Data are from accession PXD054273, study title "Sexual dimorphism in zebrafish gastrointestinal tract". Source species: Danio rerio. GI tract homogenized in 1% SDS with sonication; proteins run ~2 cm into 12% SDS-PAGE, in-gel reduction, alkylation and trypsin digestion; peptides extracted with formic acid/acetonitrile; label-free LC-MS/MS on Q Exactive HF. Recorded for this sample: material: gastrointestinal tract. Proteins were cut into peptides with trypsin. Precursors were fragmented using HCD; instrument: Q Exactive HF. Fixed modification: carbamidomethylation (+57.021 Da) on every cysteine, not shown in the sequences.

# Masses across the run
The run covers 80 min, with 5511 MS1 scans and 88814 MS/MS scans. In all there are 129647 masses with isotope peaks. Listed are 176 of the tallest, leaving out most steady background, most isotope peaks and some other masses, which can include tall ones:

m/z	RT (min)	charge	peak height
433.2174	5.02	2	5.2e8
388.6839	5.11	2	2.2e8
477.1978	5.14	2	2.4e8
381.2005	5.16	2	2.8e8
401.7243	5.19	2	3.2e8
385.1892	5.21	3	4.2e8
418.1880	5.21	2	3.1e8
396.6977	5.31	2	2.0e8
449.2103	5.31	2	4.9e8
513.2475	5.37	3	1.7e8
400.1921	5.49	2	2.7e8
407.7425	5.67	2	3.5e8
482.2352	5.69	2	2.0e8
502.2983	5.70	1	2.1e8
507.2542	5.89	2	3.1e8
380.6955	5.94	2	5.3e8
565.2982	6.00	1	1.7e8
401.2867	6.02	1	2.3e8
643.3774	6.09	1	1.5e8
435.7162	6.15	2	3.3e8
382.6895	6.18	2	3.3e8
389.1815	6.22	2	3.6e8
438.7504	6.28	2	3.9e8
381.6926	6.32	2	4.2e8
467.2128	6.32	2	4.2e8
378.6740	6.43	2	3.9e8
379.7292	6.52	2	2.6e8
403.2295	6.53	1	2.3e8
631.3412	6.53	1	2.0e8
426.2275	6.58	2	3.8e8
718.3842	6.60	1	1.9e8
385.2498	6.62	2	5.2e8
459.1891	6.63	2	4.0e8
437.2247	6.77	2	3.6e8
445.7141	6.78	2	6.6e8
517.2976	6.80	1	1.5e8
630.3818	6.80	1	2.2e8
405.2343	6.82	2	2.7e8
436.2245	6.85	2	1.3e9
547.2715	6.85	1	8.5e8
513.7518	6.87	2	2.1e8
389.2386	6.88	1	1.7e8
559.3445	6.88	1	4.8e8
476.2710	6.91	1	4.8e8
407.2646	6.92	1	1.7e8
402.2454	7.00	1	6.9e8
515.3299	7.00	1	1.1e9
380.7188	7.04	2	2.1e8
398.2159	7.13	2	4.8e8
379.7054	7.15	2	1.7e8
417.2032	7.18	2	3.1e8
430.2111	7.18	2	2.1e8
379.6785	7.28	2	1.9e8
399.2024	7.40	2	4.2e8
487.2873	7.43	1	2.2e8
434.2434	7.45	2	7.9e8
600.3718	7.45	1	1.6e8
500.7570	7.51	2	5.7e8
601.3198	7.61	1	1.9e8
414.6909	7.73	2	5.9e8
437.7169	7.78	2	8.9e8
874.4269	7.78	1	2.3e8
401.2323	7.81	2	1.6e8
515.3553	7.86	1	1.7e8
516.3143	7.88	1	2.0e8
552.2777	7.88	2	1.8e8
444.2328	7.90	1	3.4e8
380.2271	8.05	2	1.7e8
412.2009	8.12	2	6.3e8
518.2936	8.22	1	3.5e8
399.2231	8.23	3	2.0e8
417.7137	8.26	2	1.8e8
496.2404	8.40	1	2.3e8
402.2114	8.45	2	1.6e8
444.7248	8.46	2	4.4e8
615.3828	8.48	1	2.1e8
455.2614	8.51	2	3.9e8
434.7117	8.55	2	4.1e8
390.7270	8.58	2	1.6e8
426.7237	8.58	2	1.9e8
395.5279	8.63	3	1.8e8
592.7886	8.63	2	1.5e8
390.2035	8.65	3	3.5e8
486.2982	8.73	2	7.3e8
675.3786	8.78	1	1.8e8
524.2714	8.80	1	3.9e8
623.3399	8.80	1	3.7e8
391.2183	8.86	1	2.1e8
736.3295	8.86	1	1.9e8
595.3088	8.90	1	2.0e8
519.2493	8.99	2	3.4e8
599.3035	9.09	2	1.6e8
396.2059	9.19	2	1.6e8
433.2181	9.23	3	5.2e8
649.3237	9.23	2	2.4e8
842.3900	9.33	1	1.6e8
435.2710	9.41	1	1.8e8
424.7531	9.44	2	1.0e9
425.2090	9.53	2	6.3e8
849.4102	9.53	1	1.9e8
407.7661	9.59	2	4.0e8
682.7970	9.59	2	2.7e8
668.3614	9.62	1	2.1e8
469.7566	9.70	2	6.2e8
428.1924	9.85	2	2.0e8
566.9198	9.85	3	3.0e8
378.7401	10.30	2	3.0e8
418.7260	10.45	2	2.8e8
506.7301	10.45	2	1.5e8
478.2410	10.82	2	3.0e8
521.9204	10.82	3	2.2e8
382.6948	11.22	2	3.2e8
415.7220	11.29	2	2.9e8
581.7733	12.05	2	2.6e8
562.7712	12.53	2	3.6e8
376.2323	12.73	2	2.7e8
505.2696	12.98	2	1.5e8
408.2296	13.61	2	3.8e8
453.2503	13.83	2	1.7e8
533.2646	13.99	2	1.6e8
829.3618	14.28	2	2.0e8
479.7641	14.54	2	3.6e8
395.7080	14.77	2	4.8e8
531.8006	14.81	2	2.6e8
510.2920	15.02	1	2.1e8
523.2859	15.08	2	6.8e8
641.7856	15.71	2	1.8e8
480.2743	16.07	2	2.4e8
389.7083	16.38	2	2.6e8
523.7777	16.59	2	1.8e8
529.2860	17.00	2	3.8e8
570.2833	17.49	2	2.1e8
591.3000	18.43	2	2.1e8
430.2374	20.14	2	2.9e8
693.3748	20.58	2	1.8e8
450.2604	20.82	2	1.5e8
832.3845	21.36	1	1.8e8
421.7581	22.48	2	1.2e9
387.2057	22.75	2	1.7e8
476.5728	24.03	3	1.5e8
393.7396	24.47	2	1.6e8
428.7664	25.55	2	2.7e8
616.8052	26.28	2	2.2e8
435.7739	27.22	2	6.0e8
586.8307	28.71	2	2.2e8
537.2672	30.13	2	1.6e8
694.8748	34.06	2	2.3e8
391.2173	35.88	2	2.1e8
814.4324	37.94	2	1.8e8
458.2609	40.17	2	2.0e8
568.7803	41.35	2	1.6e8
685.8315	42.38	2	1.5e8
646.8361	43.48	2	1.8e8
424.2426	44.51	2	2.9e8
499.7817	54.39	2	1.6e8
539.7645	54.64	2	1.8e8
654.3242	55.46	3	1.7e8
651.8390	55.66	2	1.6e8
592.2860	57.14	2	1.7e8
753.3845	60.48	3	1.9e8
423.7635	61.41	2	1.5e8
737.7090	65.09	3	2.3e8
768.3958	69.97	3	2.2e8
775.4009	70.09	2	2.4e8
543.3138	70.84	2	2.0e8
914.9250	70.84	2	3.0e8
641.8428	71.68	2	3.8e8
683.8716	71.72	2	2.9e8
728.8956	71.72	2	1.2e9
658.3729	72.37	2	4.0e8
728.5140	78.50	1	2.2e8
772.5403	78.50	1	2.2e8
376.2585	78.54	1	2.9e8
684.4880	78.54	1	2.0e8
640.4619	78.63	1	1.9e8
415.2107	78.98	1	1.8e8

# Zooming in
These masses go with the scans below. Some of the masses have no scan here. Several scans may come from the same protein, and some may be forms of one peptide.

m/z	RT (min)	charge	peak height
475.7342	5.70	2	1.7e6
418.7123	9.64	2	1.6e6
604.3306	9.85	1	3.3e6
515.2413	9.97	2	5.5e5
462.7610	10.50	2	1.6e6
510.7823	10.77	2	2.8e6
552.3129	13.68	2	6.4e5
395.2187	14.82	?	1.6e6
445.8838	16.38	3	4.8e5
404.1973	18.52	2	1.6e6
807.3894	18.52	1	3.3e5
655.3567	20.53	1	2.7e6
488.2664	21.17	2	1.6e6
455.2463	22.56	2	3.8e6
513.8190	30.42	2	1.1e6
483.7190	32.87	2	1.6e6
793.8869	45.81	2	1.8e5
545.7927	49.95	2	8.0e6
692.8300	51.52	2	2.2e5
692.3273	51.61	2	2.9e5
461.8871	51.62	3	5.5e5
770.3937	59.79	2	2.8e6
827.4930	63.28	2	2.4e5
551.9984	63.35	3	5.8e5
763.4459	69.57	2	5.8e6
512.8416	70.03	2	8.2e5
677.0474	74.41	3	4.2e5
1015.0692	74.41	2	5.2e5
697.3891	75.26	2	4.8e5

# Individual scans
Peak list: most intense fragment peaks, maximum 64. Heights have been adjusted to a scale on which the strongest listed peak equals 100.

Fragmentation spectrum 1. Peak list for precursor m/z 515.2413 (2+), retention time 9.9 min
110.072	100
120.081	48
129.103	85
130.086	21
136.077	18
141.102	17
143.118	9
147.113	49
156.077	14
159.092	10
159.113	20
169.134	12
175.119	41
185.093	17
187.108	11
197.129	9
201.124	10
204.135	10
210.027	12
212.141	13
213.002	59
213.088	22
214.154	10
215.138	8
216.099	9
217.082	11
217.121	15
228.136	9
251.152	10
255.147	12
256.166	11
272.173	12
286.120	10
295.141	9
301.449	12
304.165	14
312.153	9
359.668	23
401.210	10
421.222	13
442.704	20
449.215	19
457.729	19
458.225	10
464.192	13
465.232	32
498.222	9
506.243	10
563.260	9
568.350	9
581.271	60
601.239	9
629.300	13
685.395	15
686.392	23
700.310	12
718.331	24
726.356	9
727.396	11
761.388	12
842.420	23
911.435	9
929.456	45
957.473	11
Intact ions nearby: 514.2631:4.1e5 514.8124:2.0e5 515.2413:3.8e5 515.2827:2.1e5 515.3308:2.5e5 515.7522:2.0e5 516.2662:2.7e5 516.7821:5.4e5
Matched peaks:
- imm H, 110.07
- a2, 185.09
- b2, 213.09
- y2, 255.15
- b3, 312.15
- y6++, 359.67
- a4, 421.22
- b4, 449.22
- y8++, 457.73
- internal HPND, 464.19
- p-H2O++, 506.24
- y5-H2O, 563.26
- y5, 581.27
- y6, 718.33
Rank 1: DPVHPNDHV
Confidence in the match: strong

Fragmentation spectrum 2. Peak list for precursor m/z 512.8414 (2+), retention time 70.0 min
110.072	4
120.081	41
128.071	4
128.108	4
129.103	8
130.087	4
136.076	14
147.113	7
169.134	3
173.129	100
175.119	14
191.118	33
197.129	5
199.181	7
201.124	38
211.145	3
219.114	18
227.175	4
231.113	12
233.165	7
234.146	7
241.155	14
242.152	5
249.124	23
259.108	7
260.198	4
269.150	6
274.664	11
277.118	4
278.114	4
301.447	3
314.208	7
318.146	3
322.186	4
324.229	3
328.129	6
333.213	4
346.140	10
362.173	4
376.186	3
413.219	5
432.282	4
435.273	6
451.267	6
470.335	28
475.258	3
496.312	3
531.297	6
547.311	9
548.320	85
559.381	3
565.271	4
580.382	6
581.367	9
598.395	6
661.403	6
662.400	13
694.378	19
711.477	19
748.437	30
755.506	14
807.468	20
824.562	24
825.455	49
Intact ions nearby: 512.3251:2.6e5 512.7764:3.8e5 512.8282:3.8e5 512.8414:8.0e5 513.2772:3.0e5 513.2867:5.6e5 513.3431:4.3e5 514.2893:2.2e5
Matched peaks:
- y1-H2O, 129.10
- y1-NH3, 130.09
- y1, 147.11
- a2, 173.13
- b2, 201.12
- y2, 260.20
- b3, 314.21
- internal PLL, 324.23
- y4, 470.34
- y5-NH3, 581.37
- y5, 598.40
- y6, 711.48
- y7, 824.56
Rank 1: SLLLQPLLK
Confidence in the match: very strong
Looks chimeric with: AFLFDVVSK (2+, m/z 513.29): b2 219.11, y2 234.15, y3 333.21, y4 432.28, y5 547.31, y6 694.38, y7 807.47

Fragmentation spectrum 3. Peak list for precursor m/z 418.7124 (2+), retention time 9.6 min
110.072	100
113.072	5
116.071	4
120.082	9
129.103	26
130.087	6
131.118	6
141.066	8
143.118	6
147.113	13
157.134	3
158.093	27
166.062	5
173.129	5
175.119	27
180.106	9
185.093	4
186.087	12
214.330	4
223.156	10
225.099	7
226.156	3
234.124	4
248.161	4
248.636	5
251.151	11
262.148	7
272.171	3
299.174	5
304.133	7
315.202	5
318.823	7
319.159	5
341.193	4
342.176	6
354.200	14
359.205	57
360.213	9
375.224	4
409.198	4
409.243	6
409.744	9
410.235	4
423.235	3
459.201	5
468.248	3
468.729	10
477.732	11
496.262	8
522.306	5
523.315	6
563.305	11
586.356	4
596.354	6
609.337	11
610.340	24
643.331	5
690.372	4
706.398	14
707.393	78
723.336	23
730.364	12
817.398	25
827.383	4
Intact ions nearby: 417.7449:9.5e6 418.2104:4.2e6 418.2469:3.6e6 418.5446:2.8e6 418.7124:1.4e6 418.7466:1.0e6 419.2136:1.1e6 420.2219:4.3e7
Matched peaks:
- y1-H2O, 129.10
- y1-NH3, 130.09
- y1, 147.11
- y3, 375.22
- y5, 563.31
- y6, 723.34
Rank 1: ICSTLDK
Confidence in the match: moderate

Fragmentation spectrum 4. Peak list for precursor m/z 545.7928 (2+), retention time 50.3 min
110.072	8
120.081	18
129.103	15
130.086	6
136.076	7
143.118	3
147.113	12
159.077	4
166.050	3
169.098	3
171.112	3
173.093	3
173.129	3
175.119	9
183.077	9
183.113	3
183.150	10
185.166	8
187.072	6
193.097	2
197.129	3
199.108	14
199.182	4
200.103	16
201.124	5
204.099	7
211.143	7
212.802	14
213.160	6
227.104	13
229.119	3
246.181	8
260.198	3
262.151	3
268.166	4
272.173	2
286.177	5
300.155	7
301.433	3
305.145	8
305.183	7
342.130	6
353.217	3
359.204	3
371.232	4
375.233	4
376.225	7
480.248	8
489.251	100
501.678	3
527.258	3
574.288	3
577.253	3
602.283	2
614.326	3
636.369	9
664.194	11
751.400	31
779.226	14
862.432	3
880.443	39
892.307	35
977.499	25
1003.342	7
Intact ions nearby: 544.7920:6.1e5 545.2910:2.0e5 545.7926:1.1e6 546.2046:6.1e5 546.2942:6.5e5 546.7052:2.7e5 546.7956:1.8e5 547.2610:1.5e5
Matched peaks:
- imm F, 120.08
- y1-H2O, 129.10
- y1-NH3, 130.09
- y1, 147.11
- internal GT, 159.08
- a2, 183.15
- internal PE-CO, 199.11
- b2, 211.14
- internal PE, 227.10
- y3, 305.18
- internal PED, 342.13
- y9-H2O++, 480.25
- y9++, 489.25
- a5, 574.29
- b5, 602.28
- y6, 636.37
- y7, 751.40
- y8-H2O, 862.43
- y8, 880.44
- y9, 977.50
Rank 1: LPEDFLAGTK
Confidence in the match: very strong

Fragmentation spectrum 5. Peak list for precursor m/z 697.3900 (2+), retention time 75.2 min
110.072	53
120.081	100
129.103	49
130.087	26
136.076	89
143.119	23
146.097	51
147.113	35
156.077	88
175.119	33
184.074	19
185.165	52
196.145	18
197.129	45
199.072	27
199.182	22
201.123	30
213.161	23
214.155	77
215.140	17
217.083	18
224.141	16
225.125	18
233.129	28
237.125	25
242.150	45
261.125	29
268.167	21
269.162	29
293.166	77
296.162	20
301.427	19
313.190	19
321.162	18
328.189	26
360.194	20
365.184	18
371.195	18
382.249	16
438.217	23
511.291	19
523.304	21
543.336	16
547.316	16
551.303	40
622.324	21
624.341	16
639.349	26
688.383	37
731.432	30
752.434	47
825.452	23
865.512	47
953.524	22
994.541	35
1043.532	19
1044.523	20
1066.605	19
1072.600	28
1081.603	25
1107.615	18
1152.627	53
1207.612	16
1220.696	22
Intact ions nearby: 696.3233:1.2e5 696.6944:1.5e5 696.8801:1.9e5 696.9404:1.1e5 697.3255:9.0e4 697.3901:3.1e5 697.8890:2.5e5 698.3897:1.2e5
Matched peaks:
- imm H, 110.07
- y1, 156.08
- a2, 214.16
- b2-H2O, 224.14
- b2-NH3, 225.13
- b2, 242.15
- y2, 269.16
- b3-NH3, 296.16
- b3, 313.19
- internal LQE, 371.20
- y3, 382.25
- y4, 511.29
- y5-NH3, 622.32
- b6-H2O, 624.34
- y5, 639.35
- p-H2O++, 688.38
- y6, 752.43
- y7, 865.51
- b9-H2O, 994.54
- y9, 1081.60
- b10-H2O, 1107.62
- y10, 1152.63
- b11-H2O, 1220.70
Rank 1: QLASELLQELLH
Confidence in the match: very strong

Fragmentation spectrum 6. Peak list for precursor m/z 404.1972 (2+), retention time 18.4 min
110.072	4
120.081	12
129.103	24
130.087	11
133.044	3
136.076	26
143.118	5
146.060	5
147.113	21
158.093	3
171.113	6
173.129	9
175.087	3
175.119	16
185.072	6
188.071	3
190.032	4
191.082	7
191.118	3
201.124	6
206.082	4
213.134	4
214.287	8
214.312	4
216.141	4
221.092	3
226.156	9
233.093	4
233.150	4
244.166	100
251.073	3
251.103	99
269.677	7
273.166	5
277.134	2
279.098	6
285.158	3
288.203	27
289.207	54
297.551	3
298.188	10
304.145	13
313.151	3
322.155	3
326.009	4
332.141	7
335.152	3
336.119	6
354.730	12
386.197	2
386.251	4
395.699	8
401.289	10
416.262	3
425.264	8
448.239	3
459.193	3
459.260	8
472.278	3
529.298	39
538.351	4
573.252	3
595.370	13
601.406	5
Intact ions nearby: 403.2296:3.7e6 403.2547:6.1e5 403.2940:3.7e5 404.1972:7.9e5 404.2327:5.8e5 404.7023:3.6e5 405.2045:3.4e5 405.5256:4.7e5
Matched peaks:
- y1-H2O, 129.10
- y1-NH3, 130.09
- imm Y, 136.08
- internal GL-CO, 143.12
- y1, 147.11
- internal GL, 171.11
- internal YG, 221.09
- y2-H2O, 226.16
- y2, 244.17
- a2, 251.10
- b2, 279.10
- b3, 336.12
- y4, 472.28
- y5, 529.30
Rank 1: DYGLDPK
Confidence in the match: strong

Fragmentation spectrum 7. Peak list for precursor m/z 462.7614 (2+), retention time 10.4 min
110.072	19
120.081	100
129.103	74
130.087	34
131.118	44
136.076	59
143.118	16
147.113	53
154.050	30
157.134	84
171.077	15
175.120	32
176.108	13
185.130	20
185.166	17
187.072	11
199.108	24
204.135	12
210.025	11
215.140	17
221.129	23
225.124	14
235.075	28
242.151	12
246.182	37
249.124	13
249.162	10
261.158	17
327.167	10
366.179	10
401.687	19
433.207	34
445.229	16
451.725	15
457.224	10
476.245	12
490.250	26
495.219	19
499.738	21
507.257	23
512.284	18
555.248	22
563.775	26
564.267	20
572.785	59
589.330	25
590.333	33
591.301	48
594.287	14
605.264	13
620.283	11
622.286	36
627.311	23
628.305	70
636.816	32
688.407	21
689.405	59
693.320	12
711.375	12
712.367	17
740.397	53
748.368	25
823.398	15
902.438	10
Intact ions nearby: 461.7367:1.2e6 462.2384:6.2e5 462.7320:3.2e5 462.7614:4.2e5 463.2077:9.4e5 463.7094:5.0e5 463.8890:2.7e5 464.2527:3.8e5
Matched peaks:
- imm H, 110.07
- y1-H2O, 129.10
- y1-NH3, 130.09
- y1, 147.11
- a2, 157.13
- b2, 185.13
- y2, 246.18
- y4, 512.28
- y5, 627.31
- y6, 740.40
Rank 1: AIIDHEVK
Confidence in the match: very strong

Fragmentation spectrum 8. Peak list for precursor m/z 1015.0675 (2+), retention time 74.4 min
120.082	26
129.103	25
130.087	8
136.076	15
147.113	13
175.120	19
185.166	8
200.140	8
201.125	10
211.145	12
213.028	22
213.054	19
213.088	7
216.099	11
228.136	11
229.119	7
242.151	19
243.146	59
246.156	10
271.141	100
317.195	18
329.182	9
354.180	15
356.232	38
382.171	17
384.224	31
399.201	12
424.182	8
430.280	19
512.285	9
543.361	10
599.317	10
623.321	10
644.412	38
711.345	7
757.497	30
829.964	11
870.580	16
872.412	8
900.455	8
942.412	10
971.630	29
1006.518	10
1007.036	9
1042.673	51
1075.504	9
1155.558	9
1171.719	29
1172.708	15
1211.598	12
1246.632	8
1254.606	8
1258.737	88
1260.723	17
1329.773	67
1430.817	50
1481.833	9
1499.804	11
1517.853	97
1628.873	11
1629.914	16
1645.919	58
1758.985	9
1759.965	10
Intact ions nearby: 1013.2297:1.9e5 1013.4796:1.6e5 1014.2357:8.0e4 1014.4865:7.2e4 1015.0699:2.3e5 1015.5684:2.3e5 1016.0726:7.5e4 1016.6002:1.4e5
Matched peaks:
- y1, 175.12
- internal QS, 216.10
- internal IQ, 242.15
- a4, 243.15
- y2, 246.16
- b4, 271.14
- y3, 317.20
- internal IQS, 329.18
- a5, 356.23
- b5, 384.22
- y4, 430.28
- b6, 512.29
- y5, 543.36
- b7, 599.32
- y6, 644.41
- y7, 757.50
- y8, 870.58
- y9, 971.63
- y10, 1042.67
- y11, 1171.72
- y12, 1258.74
- y13, 1329.77
- y14, 1430.82
- y15, 1517.85
- y16-NH3, 1628.87
- y16, 1645.92
- y17, 1758.99
Rank 1: GGGVIQSTASEATLITLLAAR
Confidence in the match: very strong

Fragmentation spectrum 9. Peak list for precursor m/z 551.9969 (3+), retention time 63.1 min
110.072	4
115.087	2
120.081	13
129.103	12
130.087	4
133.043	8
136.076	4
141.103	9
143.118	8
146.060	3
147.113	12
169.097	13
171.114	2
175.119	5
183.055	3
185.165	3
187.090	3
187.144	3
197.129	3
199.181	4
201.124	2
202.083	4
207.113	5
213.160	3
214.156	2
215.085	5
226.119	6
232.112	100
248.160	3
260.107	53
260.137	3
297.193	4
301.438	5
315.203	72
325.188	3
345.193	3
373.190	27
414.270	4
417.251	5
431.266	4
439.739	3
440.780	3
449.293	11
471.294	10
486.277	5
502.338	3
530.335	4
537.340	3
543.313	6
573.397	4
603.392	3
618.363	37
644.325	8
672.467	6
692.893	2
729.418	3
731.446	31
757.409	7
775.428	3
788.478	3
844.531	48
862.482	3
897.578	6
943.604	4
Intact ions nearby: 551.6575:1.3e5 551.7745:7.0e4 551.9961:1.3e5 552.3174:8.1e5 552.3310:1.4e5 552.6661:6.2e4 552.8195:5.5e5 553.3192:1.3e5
Matched peaks:
- y1-H2O, 129.10
- y1-NH3, 130.09
- y1, 147.11
- y2, 248.16
- y8-NH3++, 440.78
- y8++, 449.29
- y5, 573.40
- b6, 644.33
- y6, 672.47
- a7, 729.42
- b7, 757.41
- y8, 897.58
Rank 1: KLTDEGIPQVIVLTK
Confidence in the match: strong
Looks chimeric with: CVLIFGVPAK (2+, m/z 552.32): b2 260.11, y3 315.20, b3 373.19, y4 414.27, y5 471.29, b4 486.28, y6 618.36, y7 731.45, y8 844.53, y9 943.60

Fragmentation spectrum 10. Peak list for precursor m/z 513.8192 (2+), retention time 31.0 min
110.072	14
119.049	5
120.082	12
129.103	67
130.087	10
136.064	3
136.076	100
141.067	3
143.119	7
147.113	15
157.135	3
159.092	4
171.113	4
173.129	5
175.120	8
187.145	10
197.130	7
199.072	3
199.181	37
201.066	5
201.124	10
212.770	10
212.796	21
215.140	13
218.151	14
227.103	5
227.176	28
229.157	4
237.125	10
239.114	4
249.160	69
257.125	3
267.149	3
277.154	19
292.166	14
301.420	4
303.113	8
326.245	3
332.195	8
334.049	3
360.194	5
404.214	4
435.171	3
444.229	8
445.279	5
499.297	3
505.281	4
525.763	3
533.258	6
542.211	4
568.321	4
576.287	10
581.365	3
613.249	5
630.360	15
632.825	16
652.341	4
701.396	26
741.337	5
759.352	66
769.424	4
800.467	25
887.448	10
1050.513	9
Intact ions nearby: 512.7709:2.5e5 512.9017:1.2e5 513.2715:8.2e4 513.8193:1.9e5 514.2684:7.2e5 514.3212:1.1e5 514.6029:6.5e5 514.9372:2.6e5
Matched peaks:
- y1-H2O, 129.10
- y1-NH3, 130.09
- y1, 147.11
- a2, 199.18
- b2, 227.18
- internal AGQ, 257.13
- b3, 326.25
- y4, 332.20
- y5, 445.28
- y7, 630.36
- y8, 701.40
- y9, 800.47
Rank 1: LLVAGQIGAGK
Confidence in the match: weak
Other possibilities: ILVAGQIGAGK (very weak)
Looks chimeric with: YIITYKPEEGEAK (3+, m/z 514.27): y2 218.15, b2 277.15, y4 404.21, y5 533.26, y7 759.35, y8 887.45, y9 1050.51

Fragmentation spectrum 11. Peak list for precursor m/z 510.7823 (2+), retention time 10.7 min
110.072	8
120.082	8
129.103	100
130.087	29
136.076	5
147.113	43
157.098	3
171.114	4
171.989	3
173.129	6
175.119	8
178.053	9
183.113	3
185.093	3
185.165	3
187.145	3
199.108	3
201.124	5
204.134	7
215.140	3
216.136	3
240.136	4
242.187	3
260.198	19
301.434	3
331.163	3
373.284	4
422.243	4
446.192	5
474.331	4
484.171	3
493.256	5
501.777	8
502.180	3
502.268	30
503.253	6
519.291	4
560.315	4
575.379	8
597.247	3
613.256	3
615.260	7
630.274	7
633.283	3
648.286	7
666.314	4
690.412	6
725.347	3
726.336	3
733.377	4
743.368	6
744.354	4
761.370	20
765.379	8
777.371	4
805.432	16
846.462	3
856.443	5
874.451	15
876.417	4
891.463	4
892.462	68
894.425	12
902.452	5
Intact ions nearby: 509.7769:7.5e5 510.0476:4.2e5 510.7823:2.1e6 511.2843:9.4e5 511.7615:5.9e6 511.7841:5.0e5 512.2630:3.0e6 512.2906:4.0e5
Matched peaks:
- y1-H2O, 129.10
- y1-NH3, 130.09
- y1, 147.11
- internal TL-CO, 187.15
- b2-NH3, 199.11
- internal TL, 215.14
- b2, 216.14
- y2-H2O, 242.19
- y2, 260.20
- b3, 331.16
- y3, 373.28
- b4, 446.19
- y4, 474.33
- p-H2O++, 501.78
- p-NH3++, 502.27
- y5, 575.38
- b6-H2O, 630.27
- b6, 648.29
- y6, 690.41
- a7, 733.38
- b7-H2O, 743.37
- b7, 761.37
- y7, 805.43
- a8, 846.46
- b8-H2O, 856.44
- b8, 874.45
- y8, 892.46
Rank 1: KSDDTTLLK
Confidence in the match: very strong

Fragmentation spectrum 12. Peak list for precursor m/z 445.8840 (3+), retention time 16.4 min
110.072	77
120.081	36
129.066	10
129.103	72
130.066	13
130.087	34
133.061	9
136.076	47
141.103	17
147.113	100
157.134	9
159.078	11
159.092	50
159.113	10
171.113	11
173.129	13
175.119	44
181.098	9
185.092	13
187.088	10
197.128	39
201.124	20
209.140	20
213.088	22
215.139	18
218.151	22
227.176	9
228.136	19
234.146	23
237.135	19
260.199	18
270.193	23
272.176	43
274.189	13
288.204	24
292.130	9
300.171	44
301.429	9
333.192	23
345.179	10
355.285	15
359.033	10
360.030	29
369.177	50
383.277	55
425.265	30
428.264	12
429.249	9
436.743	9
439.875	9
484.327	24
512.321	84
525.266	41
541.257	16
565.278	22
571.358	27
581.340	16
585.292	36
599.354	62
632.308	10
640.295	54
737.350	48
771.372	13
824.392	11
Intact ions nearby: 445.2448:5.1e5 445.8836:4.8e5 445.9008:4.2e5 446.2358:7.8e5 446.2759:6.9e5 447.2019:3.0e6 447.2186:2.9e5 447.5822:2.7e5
Matched peaks:
- imm H, 110.07
- imm W, 159.09
- y1, 175.12
- a2, 209.14
- b2, 237.14
- y2, 288.20
- y3, 425.27
- p-H2O+++, 439.88
- y8-H2O++, 541.26
- b5, 565.28
- y4, 585.29
- y5, 771.37
Rank 1: HVQEAWCHIR
Confidence in the match: very strong
Looks chimeric with: RLIESPDYQSK (3+, m/z 445.90): y1 147.11, y2 234.15, b2 270.19, b3 383.28, b4 512.32, y4 525.27, b5 599.35, y5 640.30, y6 737.35

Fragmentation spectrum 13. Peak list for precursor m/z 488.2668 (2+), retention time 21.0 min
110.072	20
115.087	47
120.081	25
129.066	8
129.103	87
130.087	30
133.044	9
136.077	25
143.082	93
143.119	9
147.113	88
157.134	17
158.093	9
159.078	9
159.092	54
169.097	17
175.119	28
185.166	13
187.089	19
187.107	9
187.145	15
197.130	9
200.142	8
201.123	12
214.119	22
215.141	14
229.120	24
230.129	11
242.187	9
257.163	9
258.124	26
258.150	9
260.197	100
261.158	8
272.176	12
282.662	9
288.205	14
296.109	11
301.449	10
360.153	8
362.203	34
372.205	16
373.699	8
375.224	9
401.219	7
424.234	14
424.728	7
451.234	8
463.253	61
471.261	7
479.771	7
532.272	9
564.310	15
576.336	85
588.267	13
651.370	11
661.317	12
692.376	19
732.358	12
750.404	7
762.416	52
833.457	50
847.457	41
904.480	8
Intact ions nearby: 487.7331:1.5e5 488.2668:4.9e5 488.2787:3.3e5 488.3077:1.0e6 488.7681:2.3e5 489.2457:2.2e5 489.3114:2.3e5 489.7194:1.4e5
Matched peaks:
- a2, 115.09
- y1-H2O, 129.10
- y1-NH3, 130.09
- b2, 143.08
- y1, 147.11
- imm W, 159.09
- internal IT-CO, 187.15
- internal IT-H2O, 197.13
- b3, 214.12
- internal IT, 215.14
- internal AW-CO, 230.13
- y2-H2O, 257.16
- internal AW, 258.12
- y3, 362.20
- internal WIT, 401.22
- y4, 463.25
- y5, 576.34
- y6, 762.42
- y7, 833.46
Rank 1: AAAWITSQK
Confidence in the match: very strong

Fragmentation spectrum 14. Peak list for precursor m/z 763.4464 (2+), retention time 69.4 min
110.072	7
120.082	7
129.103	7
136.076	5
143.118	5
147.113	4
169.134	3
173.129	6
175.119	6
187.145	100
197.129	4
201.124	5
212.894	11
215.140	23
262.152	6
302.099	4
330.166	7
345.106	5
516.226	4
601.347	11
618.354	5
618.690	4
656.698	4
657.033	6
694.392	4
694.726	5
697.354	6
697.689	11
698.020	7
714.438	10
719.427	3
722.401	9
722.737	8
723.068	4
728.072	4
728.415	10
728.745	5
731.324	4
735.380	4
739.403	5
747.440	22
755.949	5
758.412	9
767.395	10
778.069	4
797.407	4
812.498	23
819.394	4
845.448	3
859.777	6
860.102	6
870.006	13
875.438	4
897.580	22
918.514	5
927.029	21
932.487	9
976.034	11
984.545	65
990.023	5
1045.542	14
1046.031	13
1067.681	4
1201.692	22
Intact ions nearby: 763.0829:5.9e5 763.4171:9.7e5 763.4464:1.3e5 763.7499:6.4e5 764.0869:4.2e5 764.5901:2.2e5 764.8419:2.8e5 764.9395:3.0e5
Relative to scan 9, this peptide measures about 128.09 Da lighter. Shared peaks include scan 9's y1 and y8. Shifted by that mass: scan 9's b6 to 516.23 (b5 here).
Matched peaks:
- y1-H2O, 129.10
- y1, 147.11
- a2, 187.15
- b2-H2O, 197.13
- b2, 215.14
- internal DEG, 302.10
- b3, 330.17
- b5, 516.23
- y8, 897.58
- y10, 1067.68
Rank 1: LTDEGIPQVIVLTK
Confidence in the match: strong

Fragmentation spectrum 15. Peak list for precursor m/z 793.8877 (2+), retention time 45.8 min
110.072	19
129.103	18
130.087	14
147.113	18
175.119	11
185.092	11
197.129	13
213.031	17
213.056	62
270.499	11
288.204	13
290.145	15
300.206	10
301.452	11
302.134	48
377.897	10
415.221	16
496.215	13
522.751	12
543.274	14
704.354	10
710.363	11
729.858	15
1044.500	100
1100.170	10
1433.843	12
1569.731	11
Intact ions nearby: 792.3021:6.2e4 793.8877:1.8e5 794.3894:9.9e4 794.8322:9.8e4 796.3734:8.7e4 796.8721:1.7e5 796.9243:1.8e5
Matched peaks:
- y1, 175.12
- y2, 290.15
- b3, 302.13
- b4, 415.22
- y10++, 522.75
- b5, 543.27
- y6, 704.35
- y10, 1044.50
Rank 1: SDVLQPGADVSLDDR
Confidence in the match: strong

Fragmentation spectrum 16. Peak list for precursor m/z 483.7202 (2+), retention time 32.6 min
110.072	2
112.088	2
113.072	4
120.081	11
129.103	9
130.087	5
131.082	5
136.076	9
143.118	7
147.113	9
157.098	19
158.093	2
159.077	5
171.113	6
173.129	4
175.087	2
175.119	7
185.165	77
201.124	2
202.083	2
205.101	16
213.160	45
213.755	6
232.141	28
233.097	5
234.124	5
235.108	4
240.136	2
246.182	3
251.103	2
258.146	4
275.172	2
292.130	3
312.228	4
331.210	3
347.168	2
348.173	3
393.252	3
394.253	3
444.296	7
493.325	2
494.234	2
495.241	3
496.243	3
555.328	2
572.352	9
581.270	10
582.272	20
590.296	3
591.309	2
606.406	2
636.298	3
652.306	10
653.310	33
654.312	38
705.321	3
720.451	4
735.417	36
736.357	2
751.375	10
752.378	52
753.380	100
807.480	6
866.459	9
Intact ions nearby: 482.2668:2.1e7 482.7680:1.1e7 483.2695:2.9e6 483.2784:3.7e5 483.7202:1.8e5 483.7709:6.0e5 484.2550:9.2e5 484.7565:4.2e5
Matched peaks:
- imm F, 120.08
- y1-H2O, 129.10
- y1-NH3, 130.09
- y1, 147.11
- a2, 234.12
- y2-NH3, 258.15
- y2, 275.17
- y4, 590.30
- y5, 705.32
Rank 1: NFDWEQK
Confidence in the match: strong
Looks chimeric with: VIVASFDGR (2+, m/z 482.27): y1 175.12, b2 213.16, y2 232.14, b3 312.23, y3 347.17, y4 494.23, y5 581.27, y6 652.31, y7 751.38

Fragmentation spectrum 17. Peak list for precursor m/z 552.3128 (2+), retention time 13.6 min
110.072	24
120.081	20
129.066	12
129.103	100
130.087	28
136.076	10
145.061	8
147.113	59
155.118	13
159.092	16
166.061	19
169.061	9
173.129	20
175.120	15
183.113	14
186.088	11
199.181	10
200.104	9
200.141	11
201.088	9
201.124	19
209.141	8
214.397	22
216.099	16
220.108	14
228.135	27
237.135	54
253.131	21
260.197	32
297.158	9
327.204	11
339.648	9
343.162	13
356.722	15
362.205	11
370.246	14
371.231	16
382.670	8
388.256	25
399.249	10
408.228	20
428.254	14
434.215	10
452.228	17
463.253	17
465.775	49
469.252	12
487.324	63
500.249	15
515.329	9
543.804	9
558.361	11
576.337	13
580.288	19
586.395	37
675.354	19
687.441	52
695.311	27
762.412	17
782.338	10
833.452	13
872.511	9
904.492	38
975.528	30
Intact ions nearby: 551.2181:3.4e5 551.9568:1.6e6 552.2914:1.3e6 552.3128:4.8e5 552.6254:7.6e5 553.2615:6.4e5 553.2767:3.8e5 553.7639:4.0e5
Compared with scan 13, the neutral mass is about 128.09 Da heavier. Shared peaks include that scan's y1, y3, y4, y5, y6 and y7.
Matched peaks:
- y1-H2O, 129.10
- y1-NH3, 130.09
- y1, 147.11
- imm W, 159.09
- b2-NH3, 183.11
- b2, 200.14
- y3, 362.21
- y7-H2O++, 408.23
- y4, 463.25
- p-NH3++, 543.80
- y5, 576.34
- y6, 762.41
- y7, 833.45
- y8, 904.49
- y9, 975.53
Rank 1: KAAAWITSQK
Confidence in the match: very strong

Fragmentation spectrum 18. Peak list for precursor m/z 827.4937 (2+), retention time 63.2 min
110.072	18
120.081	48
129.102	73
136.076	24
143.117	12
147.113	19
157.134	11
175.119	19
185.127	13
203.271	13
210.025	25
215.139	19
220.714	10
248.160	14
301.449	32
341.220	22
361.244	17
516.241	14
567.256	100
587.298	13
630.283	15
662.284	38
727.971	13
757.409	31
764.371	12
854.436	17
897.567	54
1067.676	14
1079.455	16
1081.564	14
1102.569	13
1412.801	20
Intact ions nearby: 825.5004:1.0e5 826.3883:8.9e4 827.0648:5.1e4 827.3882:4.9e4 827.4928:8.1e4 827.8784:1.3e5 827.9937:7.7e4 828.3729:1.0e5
Same neutral mass as scan 9, in a different charge state and at about the same time. Shared peaks include scan 9's b7, y1, y2 and y8.
Matched peaks:
- y1-H2O, 129.10
- y1, 147.11
- y2, 248.16
- internal QVI, 341.22
- y3, 361.24
- b5, 587.30
- b7, 757.41
- y8, 897.57
- y10, 1067.68
- y13, 1412.80
Rank 1: KLTDEGIPQVIVLTK
Confidence in the match: strong

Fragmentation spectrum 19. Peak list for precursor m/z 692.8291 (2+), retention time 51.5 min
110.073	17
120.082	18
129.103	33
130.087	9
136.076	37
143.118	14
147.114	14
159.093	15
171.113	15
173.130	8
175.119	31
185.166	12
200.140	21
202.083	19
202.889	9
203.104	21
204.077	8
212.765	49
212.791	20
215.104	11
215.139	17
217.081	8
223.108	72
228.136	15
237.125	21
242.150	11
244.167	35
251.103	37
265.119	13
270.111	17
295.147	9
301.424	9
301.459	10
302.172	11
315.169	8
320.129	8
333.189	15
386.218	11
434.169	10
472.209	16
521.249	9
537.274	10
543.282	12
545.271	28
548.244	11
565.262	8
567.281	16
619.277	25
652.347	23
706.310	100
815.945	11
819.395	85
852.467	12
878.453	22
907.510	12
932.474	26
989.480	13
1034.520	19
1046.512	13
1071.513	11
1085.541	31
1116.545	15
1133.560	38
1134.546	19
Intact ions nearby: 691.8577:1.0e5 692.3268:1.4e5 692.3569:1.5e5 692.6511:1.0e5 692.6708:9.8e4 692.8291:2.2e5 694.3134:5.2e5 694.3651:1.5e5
Matched peaks:
- imm H, 110.07
- imm F, 120.08
- imm Y, 136.08
- y1, 175.12
- internal NL-CO, 200.14
- internal SN, 202.08
- a2, 223.11
- internal NL, 228.14
- b2, 251.10
- internal SNL, 315.17
- b4-H2O, 434.17
- y3, 472.21
- b5, 565.26
- y9++, 567.28
- y4, 619.28
- y5, 706.31
- y6, 819.40
- y7, 932.47
- y9, 1133.56
Rank 1: SYSNLLSFCHR via the M+1 peak
Confidence in the match: very strong

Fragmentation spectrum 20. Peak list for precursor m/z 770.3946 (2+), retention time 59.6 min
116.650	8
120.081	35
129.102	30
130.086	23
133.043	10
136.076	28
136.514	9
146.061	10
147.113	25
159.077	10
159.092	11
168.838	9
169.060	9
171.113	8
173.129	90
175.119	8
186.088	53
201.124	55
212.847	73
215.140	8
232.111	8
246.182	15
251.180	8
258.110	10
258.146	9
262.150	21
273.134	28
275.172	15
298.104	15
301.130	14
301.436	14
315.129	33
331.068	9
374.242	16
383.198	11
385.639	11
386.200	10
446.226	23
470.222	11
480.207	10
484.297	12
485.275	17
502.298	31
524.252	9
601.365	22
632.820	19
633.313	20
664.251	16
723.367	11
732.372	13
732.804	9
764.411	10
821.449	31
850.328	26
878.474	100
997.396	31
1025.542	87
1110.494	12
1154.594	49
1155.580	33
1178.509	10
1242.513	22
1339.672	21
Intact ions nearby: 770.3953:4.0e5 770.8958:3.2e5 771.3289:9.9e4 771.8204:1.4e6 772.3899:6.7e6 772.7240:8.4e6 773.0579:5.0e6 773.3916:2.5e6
Matched peaks:
- imm F, 120.08
- y1-H2O, 129.10
- y1-NH3, 130.09
- imm Y, 136.08
- y1, 147.11
- internal LG, 171.11
- a2, 173.13
- internal GQ, 186.09
- b2, 201.12
- y2, 246.18
- internal QE, 258.11
- b3, 258.15
- internal GQE, 315.13
- y3, 374.24
- b4, 386.20
- y4-NH3, 485.28
- y4, 502.30
- y5, 601.37
- y11-H2O++, 632.82
- y11-NH3++, 633.31
- y7, 821.45
- y8, 878.47
- y9, 1025.54
- y10, 1154.59
- y12, 1339.67
Rank 1: SLGQEFGGYVQQVK
Confidence in the match: very strong

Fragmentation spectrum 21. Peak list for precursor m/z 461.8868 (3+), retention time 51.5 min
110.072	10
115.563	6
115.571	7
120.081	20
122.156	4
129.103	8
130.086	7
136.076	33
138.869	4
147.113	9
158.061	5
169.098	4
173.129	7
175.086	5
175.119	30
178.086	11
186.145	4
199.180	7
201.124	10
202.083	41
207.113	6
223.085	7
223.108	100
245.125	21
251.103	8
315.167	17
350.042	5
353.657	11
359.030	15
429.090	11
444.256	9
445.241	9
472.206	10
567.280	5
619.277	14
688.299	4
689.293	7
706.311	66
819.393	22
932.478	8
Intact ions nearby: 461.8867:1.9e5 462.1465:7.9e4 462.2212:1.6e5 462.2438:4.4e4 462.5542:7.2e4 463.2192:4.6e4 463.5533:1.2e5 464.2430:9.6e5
Matched peaks:
- imm H, 110.07
- imm F, 120.08
- imm Y, 136.08
- internal LS-CO, 173.13
- y1, 175.12
- internal LS, 201.12
- internal SN, 202.08
- a2, 223.11
- b2, 251.10
- internal SNL, 315.17
- y5++, 353.66
- y3, 472.21
- y9++, 567.28
- y4, 619.28
- y5-H2O, 688.30
- y5, 706.31
- y6, 819.39
- y7, 932.48
Rank 1: SYSNLLSFCHR
Confidence in the match: very strong

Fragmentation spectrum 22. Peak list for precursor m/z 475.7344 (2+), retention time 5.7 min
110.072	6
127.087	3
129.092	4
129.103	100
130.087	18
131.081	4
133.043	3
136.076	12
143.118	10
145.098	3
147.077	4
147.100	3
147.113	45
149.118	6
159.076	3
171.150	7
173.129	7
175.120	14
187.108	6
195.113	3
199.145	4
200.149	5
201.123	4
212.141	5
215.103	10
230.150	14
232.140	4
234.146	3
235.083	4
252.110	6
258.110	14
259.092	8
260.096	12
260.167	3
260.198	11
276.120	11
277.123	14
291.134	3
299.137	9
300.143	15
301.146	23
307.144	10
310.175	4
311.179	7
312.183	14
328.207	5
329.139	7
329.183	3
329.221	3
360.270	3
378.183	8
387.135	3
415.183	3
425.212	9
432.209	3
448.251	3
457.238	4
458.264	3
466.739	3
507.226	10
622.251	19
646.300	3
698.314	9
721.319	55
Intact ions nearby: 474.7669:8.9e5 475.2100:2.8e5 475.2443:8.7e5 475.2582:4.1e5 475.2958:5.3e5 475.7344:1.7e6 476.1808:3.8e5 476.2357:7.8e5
Matched peaks:
- y1-H2O, 129.10
- y1-NH3, 130.09
- imm C(cam), 133.04
- y1, 147.11
- b2-H2O, 212.14
- b2, 230.15
- y2, 307.14
- b3, 329.22
- y3, 378.18
- internal VDEA, 415.18
- y7++, 425.21
- y4, 507.23
- y5, 622.25
- y6, 721.32
Rank 1: TKVDEACK
Confidence in the match: very strong

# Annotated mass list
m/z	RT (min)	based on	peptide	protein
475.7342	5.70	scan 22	TKVDEACK	ifi44a1
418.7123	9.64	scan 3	ICSTLDK (uncertain)	ly75, if the peptide is right
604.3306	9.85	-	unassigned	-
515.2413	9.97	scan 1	DPVHPNDHV	fh
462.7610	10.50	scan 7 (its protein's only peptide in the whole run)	AIIDHEVK	lypla2 (rests on one peptide)
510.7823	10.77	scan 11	KSDDTTLLK	ifi44a1
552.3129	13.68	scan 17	KAAAWITSQK	von Willebrand factor A domain-containing protein 5A (A0A8M3ANV7)
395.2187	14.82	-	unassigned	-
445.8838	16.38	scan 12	HVQEAWCHIR	ddc
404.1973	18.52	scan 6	DYGLDPK	fh
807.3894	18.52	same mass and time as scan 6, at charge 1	DYGLDPK	fh
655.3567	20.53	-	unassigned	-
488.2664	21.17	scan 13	AAAWITSQK	von Willebrand factor A domain-containing protein 5A (A0A8M3ANV7)
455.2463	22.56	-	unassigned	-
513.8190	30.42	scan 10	LLVAGQIGAGK (I or L uncertain)	ifi44a1
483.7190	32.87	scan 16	NFDWEQK	ifi44a1
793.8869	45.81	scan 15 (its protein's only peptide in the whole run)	SDVLQPGADVSLDDR	sec24c (rests on one peptide)
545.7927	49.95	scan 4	LPEDFLAGTK	ddc
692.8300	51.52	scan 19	SYSNLLSFCHR via the M+1 peak	mtx2
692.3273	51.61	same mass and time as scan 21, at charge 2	SYSNLLSFCHR	mtx2
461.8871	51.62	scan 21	SYSNLLSFCHR	mtx2
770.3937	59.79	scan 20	SLGQEFGGYVQQVK	fh
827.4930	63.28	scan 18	KLTDEGIPQVIVLTK	ifi44a1
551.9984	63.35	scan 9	KLTDEGIPQVIVLTK	ifi44a1
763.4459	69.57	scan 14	LTDEGIPQVIVLTK	ifi44a1
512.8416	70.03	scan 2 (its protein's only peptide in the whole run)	SLLLQPLLK	als2b (rests on one peptide)
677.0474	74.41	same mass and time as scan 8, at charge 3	GGGVIQSTASEATLITLLAAR	ddc
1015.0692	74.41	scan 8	GGGVIQSTASEATLITLLAAR	ddc
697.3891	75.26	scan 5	QLASELLQELLH	ddc

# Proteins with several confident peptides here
- Scans 1, 6 and 20: 3 peptides of Fumarate hydratase, mitochondrial (fh, Q7SX99). These scans cover residues 108-114, 172-180 and 242-255 of its 509 residues.
- Scans 4, 5, 8 and 12: 4 peptides of Aromatic-L-amino-acid decarboxylase (ddc, Q7SZR0). These scans cover residues 128-137, 140-160 and 459-480 of its 480 residues.
- Scans 9, 10, 11, 14, 16, 18 and 22: 6 peptides of Interferon-induced protein 44-like (ifi44a1, E7F125). These scans cover residues 24-30, 52-62, 183-191 and 199-219 of its 294 residues.
- Scans 13 and 17: 2 peptides of von Willebrand factor A domain-containing protein 5A (LOC103909810, A0A8M3ANV7). These scans cover residues 713-722 of its 748 residues.